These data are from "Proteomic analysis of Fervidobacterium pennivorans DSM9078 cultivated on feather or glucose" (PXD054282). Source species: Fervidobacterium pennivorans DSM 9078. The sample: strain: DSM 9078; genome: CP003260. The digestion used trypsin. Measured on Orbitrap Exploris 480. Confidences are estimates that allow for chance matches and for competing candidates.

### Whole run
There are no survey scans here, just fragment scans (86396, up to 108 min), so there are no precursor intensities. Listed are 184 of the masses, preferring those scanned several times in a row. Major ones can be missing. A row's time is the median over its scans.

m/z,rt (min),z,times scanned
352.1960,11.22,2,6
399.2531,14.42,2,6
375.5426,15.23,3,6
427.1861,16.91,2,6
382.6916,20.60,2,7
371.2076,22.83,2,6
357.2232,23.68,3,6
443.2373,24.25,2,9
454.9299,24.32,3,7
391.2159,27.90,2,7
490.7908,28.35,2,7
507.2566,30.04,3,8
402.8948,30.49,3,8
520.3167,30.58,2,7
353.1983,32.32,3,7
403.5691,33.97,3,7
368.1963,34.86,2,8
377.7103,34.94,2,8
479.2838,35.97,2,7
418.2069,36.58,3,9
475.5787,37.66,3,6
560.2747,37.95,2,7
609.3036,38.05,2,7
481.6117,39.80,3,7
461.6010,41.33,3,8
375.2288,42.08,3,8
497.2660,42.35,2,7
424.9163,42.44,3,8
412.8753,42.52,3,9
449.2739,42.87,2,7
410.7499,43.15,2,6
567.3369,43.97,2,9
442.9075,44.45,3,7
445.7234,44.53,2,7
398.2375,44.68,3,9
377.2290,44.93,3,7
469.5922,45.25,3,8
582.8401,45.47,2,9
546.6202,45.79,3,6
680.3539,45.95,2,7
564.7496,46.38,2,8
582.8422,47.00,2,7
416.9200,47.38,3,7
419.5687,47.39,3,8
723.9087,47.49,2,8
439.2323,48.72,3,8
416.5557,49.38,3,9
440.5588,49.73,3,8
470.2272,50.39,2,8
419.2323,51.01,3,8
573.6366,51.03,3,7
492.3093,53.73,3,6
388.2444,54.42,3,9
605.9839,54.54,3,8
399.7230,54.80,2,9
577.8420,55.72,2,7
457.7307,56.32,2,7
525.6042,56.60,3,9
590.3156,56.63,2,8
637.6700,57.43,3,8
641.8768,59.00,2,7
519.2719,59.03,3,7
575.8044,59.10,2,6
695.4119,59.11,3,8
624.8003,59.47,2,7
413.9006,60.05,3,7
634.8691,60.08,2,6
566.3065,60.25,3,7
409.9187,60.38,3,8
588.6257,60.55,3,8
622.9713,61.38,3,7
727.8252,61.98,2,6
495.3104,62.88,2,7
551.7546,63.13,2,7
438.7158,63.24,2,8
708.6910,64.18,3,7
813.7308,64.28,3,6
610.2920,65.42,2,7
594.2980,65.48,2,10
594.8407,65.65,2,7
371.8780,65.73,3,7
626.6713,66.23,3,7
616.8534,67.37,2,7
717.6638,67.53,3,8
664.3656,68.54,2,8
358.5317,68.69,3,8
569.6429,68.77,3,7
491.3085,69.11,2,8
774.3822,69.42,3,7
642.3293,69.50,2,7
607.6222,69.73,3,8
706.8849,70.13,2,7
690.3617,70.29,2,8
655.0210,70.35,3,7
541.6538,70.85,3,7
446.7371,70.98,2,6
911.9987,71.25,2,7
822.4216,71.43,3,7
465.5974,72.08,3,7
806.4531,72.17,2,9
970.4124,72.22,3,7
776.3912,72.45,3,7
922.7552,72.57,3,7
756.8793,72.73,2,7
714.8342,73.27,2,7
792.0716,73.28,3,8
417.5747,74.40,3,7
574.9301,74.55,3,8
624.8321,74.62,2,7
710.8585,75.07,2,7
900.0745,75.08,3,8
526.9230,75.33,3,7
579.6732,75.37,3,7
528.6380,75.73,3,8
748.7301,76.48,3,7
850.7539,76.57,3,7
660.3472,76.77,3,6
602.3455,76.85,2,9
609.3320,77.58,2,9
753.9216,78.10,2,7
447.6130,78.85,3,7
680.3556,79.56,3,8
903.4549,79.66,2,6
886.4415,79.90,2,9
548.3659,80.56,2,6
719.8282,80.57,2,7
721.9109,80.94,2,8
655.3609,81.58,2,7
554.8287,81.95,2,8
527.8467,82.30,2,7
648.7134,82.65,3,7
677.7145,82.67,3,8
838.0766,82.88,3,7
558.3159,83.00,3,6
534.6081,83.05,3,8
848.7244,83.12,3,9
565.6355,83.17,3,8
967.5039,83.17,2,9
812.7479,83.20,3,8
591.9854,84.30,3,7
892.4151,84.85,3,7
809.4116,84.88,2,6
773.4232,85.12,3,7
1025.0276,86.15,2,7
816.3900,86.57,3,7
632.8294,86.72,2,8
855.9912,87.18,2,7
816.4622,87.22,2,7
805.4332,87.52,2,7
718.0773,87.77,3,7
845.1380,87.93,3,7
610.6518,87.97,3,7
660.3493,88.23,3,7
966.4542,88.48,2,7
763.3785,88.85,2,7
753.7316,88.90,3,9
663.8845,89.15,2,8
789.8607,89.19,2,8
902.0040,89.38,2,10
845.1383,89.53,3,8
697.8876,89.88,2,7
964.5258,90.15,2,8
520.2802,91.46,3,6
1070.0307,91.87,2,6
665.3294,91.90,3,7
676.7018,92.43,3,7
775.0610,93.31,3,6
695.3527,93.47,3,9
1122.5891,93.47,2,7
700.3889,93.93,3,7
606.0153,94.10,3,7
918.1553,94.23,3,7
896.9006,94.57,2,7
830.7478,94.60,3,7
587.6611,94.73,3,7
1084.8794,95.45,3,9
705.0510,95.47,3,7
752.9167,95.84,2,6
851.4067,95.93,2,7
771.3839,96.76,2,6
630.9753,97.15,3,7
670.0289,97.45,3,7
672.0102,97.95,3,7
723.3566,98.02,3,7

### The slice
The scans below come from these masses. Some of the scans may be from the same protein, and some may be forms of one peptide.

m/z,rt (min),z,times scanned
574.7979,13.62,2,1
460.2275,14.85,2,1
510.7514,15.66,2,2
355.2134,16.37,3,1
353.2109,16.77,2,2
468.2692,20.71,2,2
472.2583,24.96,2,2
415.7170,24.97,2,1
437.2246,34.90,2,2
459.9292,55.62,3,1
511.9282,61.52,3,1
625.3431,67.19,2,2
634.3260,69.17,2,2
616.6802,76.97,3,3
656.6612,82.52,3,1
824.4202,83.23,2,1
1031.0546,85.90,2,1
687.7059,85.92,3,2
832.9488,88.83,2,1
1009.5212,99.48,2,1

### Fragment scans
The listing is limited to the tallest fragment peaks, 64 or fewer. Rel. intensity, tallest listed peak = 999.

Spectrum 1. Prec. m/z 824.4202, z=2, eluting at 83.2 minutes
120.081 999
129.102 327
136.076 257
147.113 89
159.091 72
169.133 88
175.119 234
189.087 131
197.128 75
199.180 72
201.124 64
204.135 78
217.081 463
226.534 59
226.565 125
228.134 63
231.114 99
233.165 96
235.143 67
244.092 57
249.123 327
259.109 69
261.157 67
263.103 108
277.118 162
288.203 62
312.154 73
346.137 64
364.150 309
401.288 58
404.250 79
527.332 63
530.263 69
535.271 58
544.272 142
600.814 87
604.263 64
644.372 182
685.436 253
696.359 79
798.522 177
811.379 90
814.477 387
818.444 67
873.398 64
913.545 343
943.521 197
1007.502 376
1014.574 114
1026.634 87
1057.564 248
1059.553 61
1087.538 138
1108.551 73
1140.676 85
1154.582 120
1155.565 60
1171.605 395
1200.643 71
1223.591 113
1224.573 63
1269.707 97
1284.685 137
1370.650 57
Fragment assignments:
Imm-F	120.081
y1	175.119
a2	189.087
b2	217.081
int(LN)	228.134
int(FL-CO)	233.165
int(NE)	244.092
int(EF-CO)	249.123
int(EF-H2O)	259.109
int(FL)	261.157
int(EF)	277.118
y2	288.203
b3-H2O	346.137
b3	364.150
y3	401.288
y5	644.372
y7	814.477
y8	943.521
y9	1057.564
y10-NH3	1154.582
y10	1171.605
y11	1284.685
Call: SEFLNNEGINELLR [very strong]

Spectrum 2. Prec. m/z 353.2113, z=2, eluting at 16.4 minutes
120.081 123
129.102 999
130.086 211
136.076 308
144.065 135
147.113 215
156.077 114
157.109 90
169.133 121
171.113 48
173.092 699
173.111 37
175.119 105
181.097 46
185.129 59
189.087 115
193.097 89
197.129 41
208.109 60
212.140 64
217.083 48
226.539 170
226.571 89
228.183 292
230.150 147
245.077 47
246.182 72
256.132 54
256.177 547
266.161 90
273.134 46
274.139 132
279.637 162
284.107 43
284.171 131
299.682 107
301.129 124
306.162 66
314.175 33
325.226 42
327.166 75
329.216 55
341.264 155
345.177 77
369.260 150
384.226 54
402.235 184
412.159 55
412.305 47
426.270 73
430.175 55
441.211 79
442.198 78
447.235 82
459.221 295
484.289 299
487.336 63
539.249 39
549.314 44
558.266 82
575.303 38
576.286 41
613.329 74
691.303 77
Fragment assignments: -
Call: no reliable match
Some peaks fit a peptide that may have been co-isolated: RVLDEYHK (3+, m/z 353.86): y1 147.113, b2 256.177, y2 284.171, b3 369.260, y3 447.235, b4 484.289, b5 613.329, y5 691.303

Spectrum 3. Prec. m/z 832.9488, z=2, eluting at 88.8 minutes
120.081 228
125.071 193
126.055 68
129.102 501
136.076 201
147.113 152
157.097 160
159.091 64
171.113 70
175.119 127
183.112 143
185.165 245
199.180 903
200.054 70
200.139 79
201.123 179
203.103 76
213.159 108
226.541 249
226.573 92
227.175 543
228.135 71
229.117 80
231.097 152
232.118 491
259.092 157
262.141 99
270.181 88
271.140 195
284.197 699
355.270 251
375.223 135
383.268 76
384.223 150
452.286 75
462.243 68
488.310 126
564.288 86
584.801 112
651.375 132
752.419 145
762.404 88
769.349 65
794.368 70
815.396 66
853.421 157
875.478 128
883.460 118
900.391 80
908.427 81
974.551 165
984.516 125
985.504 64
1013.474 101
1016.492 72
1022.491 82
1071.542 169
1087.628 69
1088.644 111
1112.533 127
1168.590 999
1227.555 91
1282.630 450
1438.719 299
Fragment assignments:
y1-H2O	129.102
Imm-Y	136.076
y1	147.113
int(GV)	157.097
int(IG)	171.113
a2	199.180
int(LD-CO)	201.123
b2	227.175
int(LD)	229.117
y2	262.141
int(IGV)	270.181
int(GVN)	271.140
b3	284.197
a4	355.270
y3	375.223
b4	383.268
int(IGVN)	384.223
y4	488.310
y10^2+	584.801
y5	651.375
y6	752.419
y7	883.460
y8	984.516
y9	1071.542
y10	1168.590
y11	1282.630
y13	1438.719
Call: IIGVNPSTMTYLLDK [very strong]

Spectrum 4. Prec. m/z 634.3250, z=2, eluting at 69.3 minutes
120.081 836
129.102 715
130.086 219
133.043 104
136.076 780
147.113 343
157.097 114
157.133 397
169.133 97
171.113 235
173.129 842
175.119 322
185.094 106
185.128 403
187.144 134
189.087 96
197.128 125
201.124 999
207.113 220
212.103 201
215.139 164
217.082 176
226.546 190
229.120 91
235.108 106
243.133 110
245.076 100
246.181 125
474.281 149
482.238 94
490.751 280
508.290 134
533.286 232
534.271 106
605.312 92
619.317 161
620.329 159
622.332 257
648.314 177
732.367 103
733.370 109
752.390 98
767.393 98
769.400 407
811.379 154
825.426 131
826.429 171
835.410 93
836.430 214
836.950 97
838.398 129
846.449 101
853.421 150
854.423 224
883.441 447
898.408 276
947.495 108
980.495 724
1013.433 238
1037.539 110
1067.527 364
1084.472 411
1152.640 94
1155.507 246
Fragment assignments:
Imm-F	120.081
a2	173.129
y1	175.119
b2	201.124
y8-NH3^2+	482.238
y8^2+	490.751
y4	508.290
y9^2+	534.271
y5	622.332
y6	769.400
y7	883.441
y8	980.495
y9	1067.527
Call: SLSPNFNFSVR [very strong]

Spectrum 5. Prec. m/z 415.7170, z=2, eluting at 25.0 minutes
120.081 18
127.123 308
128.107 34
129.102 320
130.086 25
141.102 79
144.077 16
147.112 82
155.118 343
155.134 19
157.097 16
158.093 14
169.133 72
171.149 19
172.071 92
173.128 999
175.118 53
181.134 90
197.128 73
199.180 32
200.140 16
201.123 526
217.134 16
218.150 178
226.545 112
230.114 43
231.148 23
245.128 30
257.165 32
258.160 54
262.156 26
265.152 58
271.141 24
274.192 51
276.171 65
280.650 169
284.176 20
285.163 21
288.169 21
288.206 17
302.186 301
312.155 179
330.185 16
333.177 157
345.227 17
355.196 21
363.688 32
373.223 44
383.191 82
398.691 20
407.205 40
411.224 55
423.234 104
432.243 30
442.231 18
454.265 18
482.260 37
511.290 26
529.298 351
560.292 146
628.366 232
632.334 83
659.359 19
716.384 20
Fragment assignments:
Imm-F	120.081
a2	144.077
y1-NH3	158.093
b2	172.071
y1	175.118
y2-H2O	258.160
b3	271.141
y4^2+	280.650
y5^2+	330.185
p-NH3^2+	407.205
y3	423.234
y4	560.292
y5	659.359
y6	716.384
Call: NGVHFTR [strong]

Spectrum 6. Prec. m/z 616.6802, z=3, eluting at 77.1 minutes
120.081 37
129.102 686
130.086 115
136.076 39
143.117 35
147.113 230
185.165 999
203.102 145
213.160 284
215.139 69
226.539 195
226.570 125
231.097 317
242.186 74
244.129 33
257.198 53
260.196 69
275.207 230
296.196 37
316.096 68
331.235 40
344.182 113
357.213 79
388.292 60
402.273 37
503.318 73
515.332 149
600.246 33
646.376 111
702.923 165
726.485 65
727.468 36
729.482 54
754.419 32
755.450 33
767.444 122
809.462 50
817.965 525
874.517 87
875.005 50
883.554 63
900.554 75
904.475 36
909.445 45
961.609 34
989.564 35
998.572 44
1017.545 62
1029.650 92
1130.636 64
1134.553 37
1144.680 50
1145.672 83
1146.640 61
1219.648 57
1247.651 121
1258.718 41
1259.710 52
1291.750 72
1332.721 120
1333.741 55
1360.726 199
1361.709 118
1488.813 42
Fragment assignments: -
Call: no peptide assigned
Some peaks fit a peptide that may have been co-isolated: VITELFDFRPGAIIKK (3+, m/z 616.36): y1 147.113, b2 213.160, y2 275.207, y3 388.292, y7 726.485, y9 1029.650, y10 1144.680, y11 1291.750

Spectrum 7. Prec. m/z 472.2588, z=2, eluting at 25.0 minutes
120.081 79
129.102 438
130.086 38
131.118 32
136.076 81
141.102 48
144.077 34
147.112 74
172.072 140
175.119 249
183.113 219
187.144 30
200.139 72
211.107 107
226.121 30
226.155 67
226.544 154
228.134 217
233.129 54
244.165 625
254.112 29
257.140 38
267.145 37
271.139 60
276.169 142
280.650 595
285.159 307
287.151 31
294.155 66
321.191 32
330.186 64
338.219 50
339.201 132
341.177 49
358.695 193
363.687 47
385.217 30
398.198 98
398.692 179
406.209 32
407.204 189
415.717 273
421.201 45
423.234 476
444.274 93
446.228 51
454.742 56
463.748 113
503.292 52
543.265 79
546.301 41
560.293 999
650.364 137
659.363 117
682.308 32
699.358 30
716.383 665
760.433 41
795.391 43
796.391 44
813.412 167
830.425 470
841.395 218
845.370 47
Compared with scan 5, the neutral mass is about 113.08 Da heavier. Recurring here: scan 5's y1, y3, y4, y4^2+, y5, y5^2+ and y6. Shifted by that mass: that scan's b2 to 285.159 (b3 here).
Fragment assignments:
Imm-F	120.081
int(NG-CO)	144.077
int(NG)	172.072
y1	175.119
a2	200.139
b2-NH3	211.107
b2	228.134
b3-H2O	267.145
int(NGV)	271.139
y2	276.169
y4^2+	280.650
b3	285.159
int(GVH)	294.155
y5^2+	330.186
y6^2+	358.695
y3-NH3	406.209
y7-NH3^2+	407.204
y7^2+	415.717
y3	423.234
p-NH3^2+	463.748
y4-NH3	543.265
y4	560.293
y5	659.363
y6-NH3	699.358
y6	716.383
y7	830.425
Call: LNGVHFTR [very strong]

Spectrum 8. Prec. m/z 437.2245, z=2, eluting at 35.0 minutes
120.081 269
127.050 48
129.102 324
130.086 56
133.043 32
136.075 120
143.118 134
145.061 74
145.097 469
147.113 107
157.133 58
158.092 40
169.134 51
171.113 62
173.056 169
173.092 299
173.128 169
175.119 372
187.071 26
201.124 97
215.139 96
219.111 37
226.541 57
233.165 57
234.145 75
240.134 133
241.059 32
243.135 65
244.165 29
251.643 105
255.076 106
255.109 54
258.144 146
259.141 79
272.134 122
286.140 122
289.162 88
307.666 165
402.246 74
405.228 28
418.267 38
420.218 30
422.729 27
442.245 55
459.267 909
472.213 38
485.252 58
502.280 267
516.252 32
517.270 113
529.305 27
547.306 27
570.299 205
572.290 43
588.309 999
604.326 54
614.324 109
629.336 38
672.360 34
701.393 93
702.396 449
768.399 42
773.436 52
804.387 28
Fragment assignments:
int(GL-CO)	143.118
a2	145.061
y1-NH3	158.092
int(GL)	171.113
b2	173.056
y1	175.119
int(EG)	187.071
int(LE-CO)	215.139
int(LE)	243.135
a3	258.144
y2-NH3	272.134
b3	286.140
y2	289.162
y3	402.246
y4-NH3	442.245
y4	459.267
y5-H2O	570.299
y5	588.309
y6	701.393
Call: DGLEGLNR [very strong]

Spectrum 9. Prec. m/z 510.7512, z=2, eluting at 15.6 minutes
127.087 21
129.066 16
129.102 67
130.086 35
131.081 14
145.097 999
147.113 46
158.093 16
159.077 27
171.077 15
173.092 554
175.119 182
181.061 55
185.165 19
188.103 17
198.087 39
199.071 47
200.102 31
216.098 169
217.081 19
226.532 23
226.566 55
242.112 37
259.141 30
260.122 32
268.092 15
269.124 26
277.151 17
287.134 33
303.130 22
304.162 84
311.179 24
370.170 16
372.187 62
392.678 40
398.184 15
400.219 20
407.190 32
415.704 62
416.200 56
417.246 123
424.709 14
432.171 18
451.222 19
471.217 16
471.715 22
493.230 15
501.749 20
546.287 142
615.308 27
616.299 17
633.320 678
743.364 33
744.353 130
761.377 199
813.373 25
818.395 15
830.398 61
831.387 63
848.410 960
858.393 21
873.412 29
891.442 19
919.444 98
Fragment assignments:
int(AS-CO)	131.081
a2	145.097
y1-NH3	158.093
int(AS)	159.077
b2	173.092
y1	175.119
int(SQ-CO)	188.103
int(SQ-H2O)	198.087
int(SE-H2O)	199.071
int(SQ)	216.098
int(SE)	217.081
b3-H2O	242.112
b3	260.122
y2-NH3	287.134
int(SQS)	303.130
y2	304.162
b4-H2O	370.170
y6-H2O^2+	372.187
y3-NH3	400.219
y7-H2O^2+	415.704
y3	417.246
y7^2+	424.709
int(SQSE)	432.171
y8-H2O^2+	451.222
p-H2O^2+	501.749
y4	546.287
y5-H2O	615.308
y5-NH3	616.299
y5	633.320
y6-H2O	743.364
y6-NH3	744.353
y6	761.377
y7-H2O	830.398
y7-NH3	831.387
y7	848.410
y8	919.444
Call: TASQSEIER [very strong]

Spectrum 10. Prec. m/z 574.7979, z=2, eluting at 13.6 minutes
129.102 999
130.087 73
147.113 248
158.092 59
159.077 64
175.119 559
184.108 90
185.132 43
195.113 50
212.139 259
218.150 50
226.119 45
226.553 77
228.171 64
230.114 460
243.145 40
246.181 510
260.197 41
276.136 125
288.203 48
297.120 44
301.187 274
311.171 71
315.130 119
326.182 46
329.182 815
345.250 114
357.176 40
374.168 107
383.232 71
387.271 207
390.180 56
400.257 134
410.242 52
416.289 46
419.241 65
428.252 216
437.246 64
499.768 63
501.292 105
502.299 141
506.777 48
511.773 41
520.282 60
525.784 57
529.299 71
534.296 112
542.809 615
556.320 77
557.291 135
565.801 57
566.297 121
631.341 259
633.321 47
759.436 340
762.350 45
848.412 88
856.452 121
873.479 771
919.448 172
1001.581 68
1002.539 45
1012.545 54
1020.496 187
Relative to scan 9, the neutral mass is about 128.09 Da heavier. Recurring here: scan 9's y1, y5, y7 and y8. Moved by the same mass: scan 9's b2 to 301.187 (b3 here).
Fragment assignments:
y1-NH3	158.092
y1	175.119
b2-H2O	212.139
b3	301.187
y5	633.321
y7	848.412
y8	919.448
y9	1020.496
Call: KTASQSEIER [strong]

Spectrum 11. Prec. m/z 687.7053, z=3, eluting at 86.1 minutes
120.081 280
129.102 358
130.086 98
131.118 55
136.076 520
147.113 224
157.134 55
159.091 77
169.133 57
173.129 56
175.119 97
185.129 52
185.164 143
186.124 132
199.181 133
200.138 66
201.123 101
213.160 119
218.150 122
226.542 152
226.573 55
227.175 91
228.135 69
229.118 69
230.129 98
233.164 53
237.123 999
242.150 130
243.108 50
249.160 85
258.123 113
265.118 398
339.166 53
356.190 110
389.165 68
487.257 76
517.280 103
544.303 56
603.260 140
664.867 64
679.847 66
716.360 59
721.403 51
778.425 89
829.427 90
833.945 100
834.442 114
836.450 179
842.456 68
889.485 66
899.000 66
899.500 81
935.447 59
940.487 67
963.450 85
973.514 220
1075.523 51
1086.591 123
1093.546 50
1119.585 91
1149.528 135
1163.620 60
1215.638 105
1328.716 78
Fragment assignments:
y1-H2O	129.102
y1-NH3	130.086
Imm-Y	136.076
y1	147.113
int(LL-CO)	199.181
y2-H2O	200.138
y2-NH3	201.123
y2	218.150
int(LL)	227.175
int(NL)	228.135
int(VE)	229.118
a2	237.123
int(LQ)	242.150
int(QN)	243.108
b2	265.118
int(LQN)	356.190
y9^2+	487.257
y12^2+	664.867
b6-NH3	716.360
y13^2+	721.403
y14^2+	778.425
y15-NH3^2+	833.945
y15-NH3^2+ iso1	834.442
y8	836.450
y15^2+	842.456
y16^2+	899.000
y16^2+ iso1	899.500
y9	973.514
y10	1086.591
y11	1215.638
y12	1328.716
Call: TYLQNLLEIHGYAVEVAK [very strong]

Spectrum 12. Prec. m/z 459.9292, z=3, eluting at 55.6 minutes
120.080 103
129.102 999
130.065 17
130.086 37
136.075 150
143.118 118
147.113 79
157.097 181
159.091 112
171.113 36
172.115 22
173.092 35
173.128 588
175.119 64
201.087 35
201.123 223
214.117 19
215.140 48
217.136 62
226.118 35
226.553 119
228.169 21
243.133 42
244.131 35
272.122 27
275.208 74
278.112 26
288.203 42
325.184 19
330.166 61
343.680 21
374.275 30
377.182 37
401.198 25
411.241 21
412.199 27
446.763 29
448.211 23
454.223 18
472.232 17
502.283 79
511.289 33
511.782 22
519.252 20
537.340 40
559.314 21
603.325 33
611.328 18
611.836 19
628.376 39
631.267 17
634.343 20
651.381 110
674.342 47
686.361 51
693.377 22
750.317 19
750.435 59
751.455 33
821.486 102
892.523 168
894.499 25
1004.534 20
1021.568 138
Fragment assignments:
a2	129.102
y1-NH3	130.086
Imm-Y	136.075
int(AV-CO)	143.118
y1	147.113
b2	157.097
int(AV)	171.113
int(EA-CO)	173.092
int(SL-CO)	173.128
int(EA)	201.087
int(SL)	201.123
int(VN)	214.117
int(LE-CO)	215.140
b3-H2O	226.118
int(VK)	228.169
int(LE)	243.133
b3	244.131
int(EAA)	272.122
y2	275.208
int(NY)	278.112
int(SLE)	330.166
y3	374.275
int(VNY)	377.182
y7^2+	411.241
y8^2+	446.763
y9-H2O^2+	502.283
y9^2+	511.289
y4	537.340
y10-NH3^2+	559.314
y5	651.381
y7	821.486
y8	892.523
y9-NH3	1004.534
y9	1021.568
Call: GVSLEAAVNYVKK [very strong]

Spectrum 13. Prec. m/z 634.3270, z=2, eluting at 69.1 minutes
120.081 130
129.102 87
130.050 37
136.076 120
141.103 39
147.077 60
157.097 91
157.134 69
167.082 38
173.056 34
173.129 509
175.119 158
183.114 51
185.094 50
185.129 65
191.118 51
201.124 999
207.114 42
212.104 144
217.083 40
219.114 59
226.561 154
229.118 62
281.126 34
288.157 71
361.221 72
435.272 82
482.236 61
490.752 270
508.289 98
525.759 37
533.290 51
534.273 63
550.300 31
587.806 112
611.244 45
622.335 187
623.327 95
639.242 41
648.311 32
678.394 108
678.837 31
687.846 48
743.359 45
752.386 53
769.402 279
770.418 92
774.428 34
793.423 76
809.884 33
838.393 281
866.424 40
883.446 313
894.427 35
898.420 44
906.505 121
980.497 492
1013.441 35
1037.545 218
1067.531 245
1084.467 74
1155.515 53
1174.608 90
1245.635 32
The same precursor as scan 4 and at about the same time. Shared peaks include that scan's y4, y5, y6, y7, y8, y8^2+, y9 and y9^2+.
Fragment assignments:
Imm-F	120.081
int(SP-CO)	157.097
int(SP-H2O)	167.082
a2	173.129
y1	175.119
b2-H2O	183.114
int(SP)	185.094
b2	201.124
int(PN)	212.104
b3	288.157
y3	361.221
y8-NH3^2+	482.236
y8^2+	490.752
y4	508.289
y9-NH3^2+	525.759
y9^2+	534.273
y5	622.335
y6	769.402
y7-NH3	866.424
y7	883.446
y8	980.497
y9	1067.531
Call: SLSPNFNFSVR [very strong]
Likely interfering peptide: DLGDEEAHMLDKDFIR (3+, m/z 635.30): b2 229.118, y3 435.272, y4 550.300, y5 678.394, y6 793.423, y7 906.505, y8 1037.545, y9 1174.608

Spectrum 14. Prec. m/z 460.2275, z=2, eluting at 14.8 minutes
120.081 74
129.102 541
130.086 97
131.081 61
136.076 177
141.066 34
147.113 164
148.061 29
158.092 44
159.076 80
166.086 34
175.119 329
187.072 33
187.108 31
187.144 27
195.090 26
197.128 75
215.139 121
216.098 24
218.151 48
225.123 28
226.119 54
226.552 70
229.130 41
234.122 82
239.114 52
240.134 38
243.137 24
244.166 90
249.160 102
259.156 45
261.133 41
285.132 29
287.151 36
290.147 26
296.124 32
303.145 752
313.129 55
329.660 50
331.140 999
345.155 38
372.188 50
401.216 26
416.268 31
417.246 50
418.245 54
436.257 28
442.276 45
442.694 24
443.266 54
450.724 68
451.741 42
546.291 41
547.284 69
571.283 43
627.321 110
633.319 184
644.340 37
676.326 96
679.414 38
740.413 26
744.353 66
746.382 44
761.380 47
Relative to scan 9, this peptide measures about 101.05 Da lighter. Shared peaks include scan 9's y1, y3, y4, y5 and y6. Moved by the same mass: that scan's b3 to 159.076 (b2 here).
Fragment assignments:
a2	131.081
b2-H2O	141.066
y1-NH3	158.092
b2	159.076
y1	175.119
y6-H2O^2+	372.188
y3	417.246
y4	546.291
y5	633.319
y6-NH3	744.353
y6	761.380
Call: ASQSEIER [very strong]

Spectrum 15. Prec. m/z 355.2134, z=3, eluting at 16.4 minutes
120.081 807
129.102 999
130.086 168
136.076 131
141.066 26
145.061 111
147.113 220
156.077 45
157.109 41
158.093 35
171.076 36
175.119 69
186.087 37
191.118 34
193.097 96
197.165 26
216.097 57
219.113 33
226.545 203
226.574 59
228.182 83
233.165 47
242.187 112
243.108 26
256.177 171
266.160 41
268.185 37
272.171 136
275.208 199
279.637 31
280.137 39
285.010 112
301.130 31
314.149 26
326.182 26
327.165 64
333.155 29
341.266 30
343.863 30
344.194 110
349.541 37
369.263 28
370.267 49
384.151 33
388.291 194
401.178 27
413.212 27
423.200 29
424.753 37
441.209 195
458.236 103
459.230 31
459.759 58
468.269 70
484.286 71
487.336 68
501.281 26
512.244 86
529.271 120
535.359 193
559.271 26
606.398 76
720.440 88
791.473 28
Fragment assignments:
Imm-F	120.081
y1-H2O	129.102
y1-NH3	130.086
int(SG)	145.061
y1	147.113
int(AN-CO)	158.093
int(AN)	186.087
int(AF-CO)	191.118
int(SGA)	216.097
int(AF)	219.113
int(LK)	242.187
int(GAN)	243.108
y4^2+	268.185
y2	275.208
b4-H2O	326.182
b4-NH3	327.165
int(NAF)	333.155
b4	344.194
p-NH3^3+	349.541
y3	388.291
y8^2+	424.753
b5-NH3	441.209
b5	458.236
y9-NH3^2+	459.759
y9^2+	468.269
a6	501.281
b6-NH3	512.244
b6	529.271
y4	535.359
y5	606.398
y6	720.440
y7	791.473
Call: KSGANAFLKK [very strong]

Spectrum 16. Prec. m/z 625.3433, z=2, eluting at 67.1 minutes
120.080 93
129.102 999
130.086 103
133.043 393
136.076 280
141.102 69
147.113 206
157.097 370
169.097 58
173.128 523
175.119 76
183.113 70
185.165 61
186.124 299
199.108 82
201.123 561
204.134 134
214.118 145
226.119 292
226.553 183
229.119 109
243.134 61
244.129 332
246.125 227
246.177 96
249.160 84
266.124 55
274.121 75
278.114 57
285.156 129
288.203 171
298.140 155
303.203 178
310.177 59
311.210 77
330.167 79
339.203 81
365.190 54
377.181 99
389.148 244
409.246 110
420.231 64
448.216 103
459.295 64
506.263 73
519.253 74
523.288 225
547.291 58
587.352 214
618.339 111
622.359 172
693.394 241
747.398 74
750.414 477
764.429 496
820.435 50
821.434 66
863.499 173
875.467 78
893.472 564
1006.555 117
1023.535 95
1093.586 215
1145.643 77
Against scan 12, this peptide measures about 128.09 Da lighter. The peaks in common include that scan's b2, b3 and y1. Moved by the same mass: that scan's y4 to 409.246 (y3 here), y5 to 523.288 (y4 here), y7 to 693.394 (y6 here), y8 to 764.429 (y7 here), y9 to 893.472 (y8 here).
Fragment assignments:
a2	129.102
y1-NH3	130.086
Imm-Y	136.076
y1	147.113
b2	157.097
int(SL-CO)	173.128
int(SL-H2O)	183.113
int(VN-CO)	186.124
int(SL)	201.123
int(VN)	214.118
b3-H2O	226.119
int(LE)	243.134
b3	244.129
int(NY)	278.114
int(AVN)	285.156
int(SLE)	330.167
b4-H2O	339.203
int(VNY)	377.181
y3	409.246
int(AVNY)	448.216
y4-NH3	506.263
y4	523.288
y5	622.359
y6	693.394
y7-NH3	747.398
y7	764.429
y8-H2O	875.467
y8	893.472
y9	1006.555
y10	1093.586
Call: GVSLEAAVNYVK [very strong]
Likely interfering peptide: DLC[Carbamidomethyl]IYGAGVVGK (2+, m/z 626.32): y2 204.134, b2 229.119, y3 303.203, b3 389.148, y5 459.295, y7 587.352, y8 750.414, y9 863.499, y10 1023.535

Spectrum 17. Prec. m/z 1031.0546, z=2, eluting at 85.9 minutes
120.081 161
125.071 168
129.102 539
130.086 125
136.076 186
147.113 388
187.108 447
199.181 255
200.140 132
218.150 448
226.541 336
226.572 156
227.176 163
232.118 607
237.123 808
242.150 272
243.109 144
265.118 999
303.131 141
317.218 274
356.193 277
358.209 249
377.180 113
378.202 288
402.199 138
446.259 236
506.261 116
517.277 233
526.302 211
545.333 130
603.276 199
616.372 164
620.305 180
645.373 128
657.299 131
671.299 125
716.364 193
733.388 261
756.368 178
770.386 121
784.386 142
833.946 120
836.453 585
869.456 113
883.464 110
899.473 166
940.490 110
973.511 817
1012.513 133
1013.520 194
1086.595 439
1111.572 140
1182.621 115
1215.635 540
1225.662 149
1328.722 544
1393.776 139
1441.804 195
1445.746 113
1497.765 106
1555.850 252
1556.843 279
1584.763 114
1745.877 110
Same neutral mass as scan 11, in a different charge state and at about the same time. Recurring here: scan 11's b2, y1, y2, y8, y9, y10, y11 and y12.
Fragment assignments:
y1-H2O	129.102
y1-NH3	130.086
Imm-Y	136.076
y1	147.113
int(LL-CO)	199.181
y2-H2O	200.140
y2	218.150
int(LL)	227.176
a2	237.123
int(LQ)	242.150
int(QN)	243.109
b2	265.118
y3	317.218
int(LQN)	356.193
b3	378.202
y4	446.259
b4	506.261
y5	545.333
b5-NH3	603.276
y6	616.372
b5	620.305
b6-NH3	716.364
b6	733.388
y15-NH3^2+	833.946
y8	836.453
y9	973.511
y10	1086.595
y11	1215.635
b10	1225.662
y12	1328.722
y13	1441.804
b12	1445.746
y14	1555.850
y14 iso1	1556.843
Call: TYLQNLLEIHGYAVEVAK [very strong]

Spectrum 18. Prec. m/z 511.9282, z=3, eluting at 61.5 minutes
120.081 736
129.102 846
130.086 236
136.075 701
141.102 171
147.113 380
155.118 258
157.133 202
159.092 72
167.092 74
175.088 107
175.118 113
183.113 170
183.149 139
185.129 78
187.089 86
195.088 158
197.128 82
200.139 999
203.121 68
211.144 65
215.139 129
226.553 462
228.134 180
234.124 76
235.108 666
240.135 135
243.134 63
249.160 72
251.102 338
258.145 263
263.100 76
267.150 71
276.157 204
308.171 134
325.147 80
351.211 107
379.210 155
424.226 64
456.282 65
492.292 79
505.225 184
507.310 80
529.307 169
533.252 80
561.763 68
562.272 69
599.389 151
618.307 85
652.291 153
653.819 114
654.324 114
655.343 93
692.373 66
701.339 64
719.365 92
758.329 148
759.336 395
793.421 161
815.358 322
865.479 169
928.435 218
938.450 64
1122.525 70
Fragment assignments:
Imm-F	120.081
y1-H2O	129.102
y1-NH3	130.086
Imm-Y	136.075
y1	147.113
int(IA-CO)	157.133
int(GH-CO)	167.092
int(IA)	185.129
y3-H2O^2+	187.089
int(GH)	195.088
a2	200.139
b2	228.134
y2-H2O	258.145
y2	276.157
int(LGH)	308.171
b7-H2O^2+	351.211
int(ALGH)	379.210
y5	505.225
y9^2+	533.252
y10^2+	561.763
y11^2+	618.307
y6	652.291
y12^2+	653.819
y12^2+ iso1	654.324
y7	815.358
y8	928.435
y10	1122.525
Call: NIALGHIYFGGDEK [very strong]

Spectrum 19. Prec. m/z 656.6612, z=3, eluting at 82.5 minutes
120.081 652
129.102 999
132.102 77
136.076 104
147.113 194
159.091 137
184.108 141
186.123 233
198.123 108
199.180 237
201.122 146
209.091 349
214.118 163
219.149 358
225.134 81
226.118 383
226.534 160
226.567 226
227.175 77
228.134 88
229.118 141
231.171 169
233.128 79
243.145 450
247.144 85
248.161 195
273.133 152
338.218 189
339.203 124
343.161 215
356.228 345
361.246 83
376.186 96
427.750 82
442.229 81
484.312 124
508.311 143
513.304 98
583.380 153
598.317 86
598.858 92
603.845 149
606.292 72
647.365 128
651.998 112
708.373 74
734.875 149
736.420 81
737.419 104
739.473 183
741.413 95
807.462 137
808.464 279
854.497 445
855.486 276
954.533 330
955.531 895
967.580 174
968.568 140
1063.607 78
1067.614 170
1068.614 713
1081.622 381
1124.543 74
Fragment assignments:
Imm-F	120.081
y1-H2O	129.102
Imm-Y	136.076
y1	147.113
a2	219.149
b2	247.144
b3	376.186
y9	1124.543
Call: FVEFIAHEENYLSELK [very weak]

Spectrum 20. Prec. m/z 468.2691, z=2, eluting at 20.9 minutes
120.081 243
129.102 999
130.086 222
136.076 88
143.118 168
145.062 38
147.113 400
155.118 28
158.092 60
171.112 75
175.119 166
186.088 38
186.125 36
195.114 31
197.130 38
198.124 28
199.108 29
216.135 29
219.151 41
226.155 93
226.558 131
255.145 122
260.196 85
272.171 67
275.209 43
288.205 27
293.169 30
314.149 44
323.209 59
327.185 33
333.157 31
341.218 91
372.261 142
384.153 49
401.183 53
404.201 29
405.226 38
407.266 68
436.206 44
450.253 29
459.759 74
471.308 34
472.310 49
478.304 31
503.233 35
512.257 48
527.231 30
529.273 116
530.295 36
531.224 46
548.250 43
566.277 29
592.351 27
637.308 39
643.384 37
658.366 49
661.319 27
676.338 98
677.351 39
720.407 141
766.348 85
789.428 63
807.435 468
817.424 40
Compared with scan 15, the neutral mass is about 128.09 Da lighter. Recurring here: that scan's b6 and y1. Moved by the same mass: that scan's y3 to 260.196 (y2 here), y4 to 407.266 (y3 here), y5 to 478.304 (y4 here), y6 to 592.351 (y5 here).
Fragment assignments:
Imm-F	120.081
y1-H2O	129.102
y1-NH3	130.086
y1	147.113
b2-H2O	198.124
b2-NH3	199.108
b2	216.135
b3-H2O	255.145
y2	260.196
int(GANA)	314.149
int(NAF)	333.157
y3	407.266
p-NH3^2+	459.759
y4	478.304
b6	529.273
y5	592.351
b7	676.338
y7	720.407
b8	789.428
y8	807.435
Call: KSGANAFLK [very strong]

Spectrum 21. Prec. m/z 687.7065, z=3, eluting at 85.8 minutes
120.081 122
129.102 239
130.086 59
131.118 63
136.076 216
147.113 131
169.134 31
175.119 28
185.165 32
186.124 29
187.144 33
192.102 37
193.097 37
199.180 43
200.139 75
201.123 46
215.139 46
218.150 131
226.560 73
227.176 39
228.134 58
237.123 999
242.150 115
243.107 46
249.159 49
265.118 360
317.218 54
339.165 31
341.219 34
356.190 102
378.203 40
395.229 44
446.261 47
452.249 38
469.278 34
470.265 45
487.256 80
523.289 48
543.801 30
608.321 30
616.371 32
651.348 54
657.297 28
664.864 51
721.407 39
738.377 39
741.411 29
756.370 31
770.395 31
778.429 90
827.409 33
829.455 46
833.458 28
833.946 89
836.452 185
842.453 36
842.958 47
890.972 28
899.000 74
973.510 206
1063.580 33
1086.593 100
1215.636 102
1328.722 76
The same neutral mass as scan 17, at another charge and at about the same time. The peaks in common include that scan's y3, y4, y6, y8, y9, y10, y11 and y12.
Fragment assignments:
y1-H2O	129.102
y1-NH3	130.086
Imm-Y	136.076
y1	147.113
int(LL-CO)	199.180
y2-H2O	200.139
y2-NH3	201.123
y2	218.150
int(LL)	227.176
int(NL)	228.134
a2	237.123
int(LQ)	242.150
int(QN)	243.107
b2	265.118
y3	317.218
int(NLL)	341.219
int(LQN)	356.190
b3	378.203
y4	446.261
int(LQNL)	469.278
y9^2+	487.256
y10^2+	543.801
y11^2+	608.321
y6	616.371
y12^2+	664.864
y13^2+	721.407
y14^2+	778.429
y15-H2O^2+	833.458
y15-NH3^2+	833.946
y8	836.452
y15^2+	842.453
y15^2+ iso1	842.958
y16^2+	899.000
y9	973.510
y10	1086.593
y11	1215.636
y12	1328.722
Call: TYLQNLLEIHGYAVEVAK [very strong]

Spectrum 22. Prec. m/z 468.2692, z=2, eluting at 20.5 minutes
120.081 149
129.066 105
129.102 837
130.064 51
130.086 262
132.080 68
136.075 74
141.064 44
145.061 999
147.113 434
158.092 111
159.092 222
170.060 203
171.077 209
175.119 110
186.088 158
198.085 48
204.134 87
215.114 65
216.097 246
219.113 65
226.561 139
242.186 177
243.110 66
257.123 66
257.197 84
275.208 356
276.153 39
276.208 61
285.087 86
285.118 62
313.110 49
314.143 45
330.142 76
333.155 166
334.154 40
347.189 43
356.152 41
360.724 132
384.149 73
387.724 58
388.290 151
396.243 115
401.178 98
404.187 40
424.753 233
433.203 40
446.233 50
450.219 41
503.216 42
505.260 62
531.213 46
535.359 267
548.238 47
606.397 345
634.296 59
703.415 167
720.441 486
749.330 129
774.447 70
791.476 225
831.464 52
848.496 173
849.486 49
Against scan 15, this peptide measures about 128.09 Da lighter. The peaks in common include that scan's y1, y2, y3, y4, y5, y6, y7 and y8^2+. Moved by the same mass: that scan's b4 to 216.097 (b3 here), b5 to 330.142 (b4 here), b6 to 401.178 (b5 here).
Fragment assignments:
Imm-F	120.081
int(GA)	129.066
y1-H2O	129.102
y1-NH3	130.086
b2	145.061
y1	147.113
int(AN-CO)	158.092
int(AN)	186.088
b3-H2O	198.085
b3	216.097
int(AF)	219.113
int(LK)	242.186
int(GAN)	243.110
int(ANA)	257.123
y2-H2O	257.197
y2	275.208
b4-NH3	313.110
int(GANA)	314.143
b4	330.142
int(NAF)	333.155
y6^2+	360.724
b5-NH3	384.149
y7-NH3^2+	387.724
y3	388.290
y7^2+	396.243
b5	401.178
y8^2+	424.753
b6-NH3	531.213
y4	535.359
y5	606.397
y6-NH3	703.415
y6	720.441
y7-NH3	774.447
y7	791.476
y8-NH3	831.464
y8	848.496
Call: SGANAFLKK [very strong]

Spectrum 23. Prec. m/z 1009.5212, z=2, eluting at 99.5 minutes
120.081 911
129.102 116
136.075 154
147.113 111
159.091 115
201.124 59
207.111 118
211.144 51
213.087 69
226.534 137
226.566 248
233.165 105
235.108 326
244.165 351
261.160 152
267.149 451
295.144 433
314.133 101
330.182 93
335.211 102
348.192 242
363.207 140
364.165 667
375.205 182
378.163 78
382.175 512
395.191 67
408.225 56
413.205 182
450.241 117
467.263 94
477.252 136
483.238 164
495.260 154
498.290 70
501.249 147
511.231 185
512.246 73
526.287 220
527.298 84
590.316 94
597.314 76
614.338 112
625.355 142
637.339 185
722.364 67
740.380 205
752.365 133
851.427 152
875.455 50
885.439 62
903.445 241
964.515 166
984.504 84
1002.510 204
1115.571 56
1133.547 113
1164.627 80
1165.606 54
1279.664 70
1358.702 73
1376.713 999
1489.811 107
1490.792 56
Fragment assignments:
Imm-F	120.081
y1-H2O	129.102
Imm-Y	136.075
y1	147.113
int(TV)	201.124
int(FS-CO)	207.111
int(LP)	211.144
int(PD)	213.087
int(FL-CO)	233.165
int(FS)	235.108
y2	244.165
int(FL)	261.160
a2	267.149
b2	295.144
int(PDT)	314.133
int(SFL-H2O)	330.182
int(SFL)	348.192
b3-H2O	364.165
y3	375.205
int(VDY)	378.163
b3	382.175
int(PDTV)	413.205
int(FSFL)	495.260
b4-H2O	511.231
int(PDTVI)	526.287
int(PDTVIV)	625.355
y5	637.339
y6	752.365
y7	851.427
y8	964.515
y10	1164.627
y11	1279.664
y12-H2O	1358.702
y12	1376.713
y13	1489.811
Call: FFSFLPDTVIVDYVMPK [very strong]

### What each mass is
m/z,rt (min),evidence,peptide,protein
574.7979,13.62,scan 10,KTASQSEIER,CheY-like receiver domain-containing protein (H9UD14)
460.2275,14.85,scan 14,ASQSEIER,CheY-like receiver domain-containing protein (H9UD14)
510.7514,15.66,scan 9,TASQSEIER,CheY-like receiver domain-containing protein (H9UD14)
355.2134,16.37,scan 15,KSGANAFLKK,CheY-like receiver domain-containing protein (H9UD14)
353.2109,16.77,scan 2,not assigned,-
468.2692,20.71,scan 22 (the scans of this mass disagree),SGANAFLKK,CheY-like receiver domain-containing protein (H9UD14)
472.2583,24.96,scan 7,LNGVHFTR,CheY-like receiver domain-containing protein (H9UD14)
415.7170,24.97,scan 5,NGVHFTR,CheY-like receiver domain-containing protein (H9UD14)
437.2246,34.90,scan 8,DGLEGLNR,CheY-like receiver domain-containing protein (H9UD14)
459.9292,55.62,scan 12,GVSLEAAVNYVKK,Transcriptional regulator/sugar kinase (H9UAU6)
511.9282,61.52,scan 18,NIALGHIYFGGDEK,Transcriptional regulator/sugar kinase (H9UAU6)
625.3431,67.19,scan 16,GVSLEAAVNYVK,Transcriptional regulator/sugar kinase (H9UAU6)
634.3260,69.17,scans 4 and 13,SLSPNFNFSVR,Transcriptional regulator/sugar kinase (H9UAU6)
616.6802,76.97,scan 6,not assigned,-
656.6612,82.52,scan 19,FVEFIAHEENYLSELK (only a guess),"Transcriptional regulator/sugar kinase (H9UAU6), if the peptide is right"
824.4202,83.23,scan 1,SEFLNNEGINELLR,Transcriptional regulator/sugar kinase (H9UAU6)
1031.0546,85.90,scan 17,TYLQNLLEIHGYAVEVAK,CheY-like receiver domain-containing protein (H9UD14)
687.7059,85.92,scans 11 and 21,TYLQNLLEIHGYAVEVAK,CheY-like receiver domain-containing protein (H9UD14)
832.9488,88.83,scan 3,IIGVNPSTMTYLLDK,Transcriptional regulator/sugar kinase (H9UAU6)
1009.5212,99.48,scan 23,FFSFLPDTVIVDYVMPK,CheY-like receiver domain-containing protein (H9UD14)

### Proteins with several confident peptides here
- Scans 1, 3, 4, 12, 13, 16 and 18: 6 peptides of Transcriptional regulator/sugar kinase (Ferpe_0501, H9UAU6). These scans cover residues 25-39, 100-113, 212-225, 330-340 and 351-363 of its 373 residues. Scan 19 may belong here too.
- Scans 5, 7, 8, 9, 10, 11, 14, 15, 17, 20, 21, 22 and 23: 11 peptides of CheY-like receiver domain-containing protein (Ferpe_1330, H9UD14). These scans cover residues 15-65 and 95-113 of its 436 residues.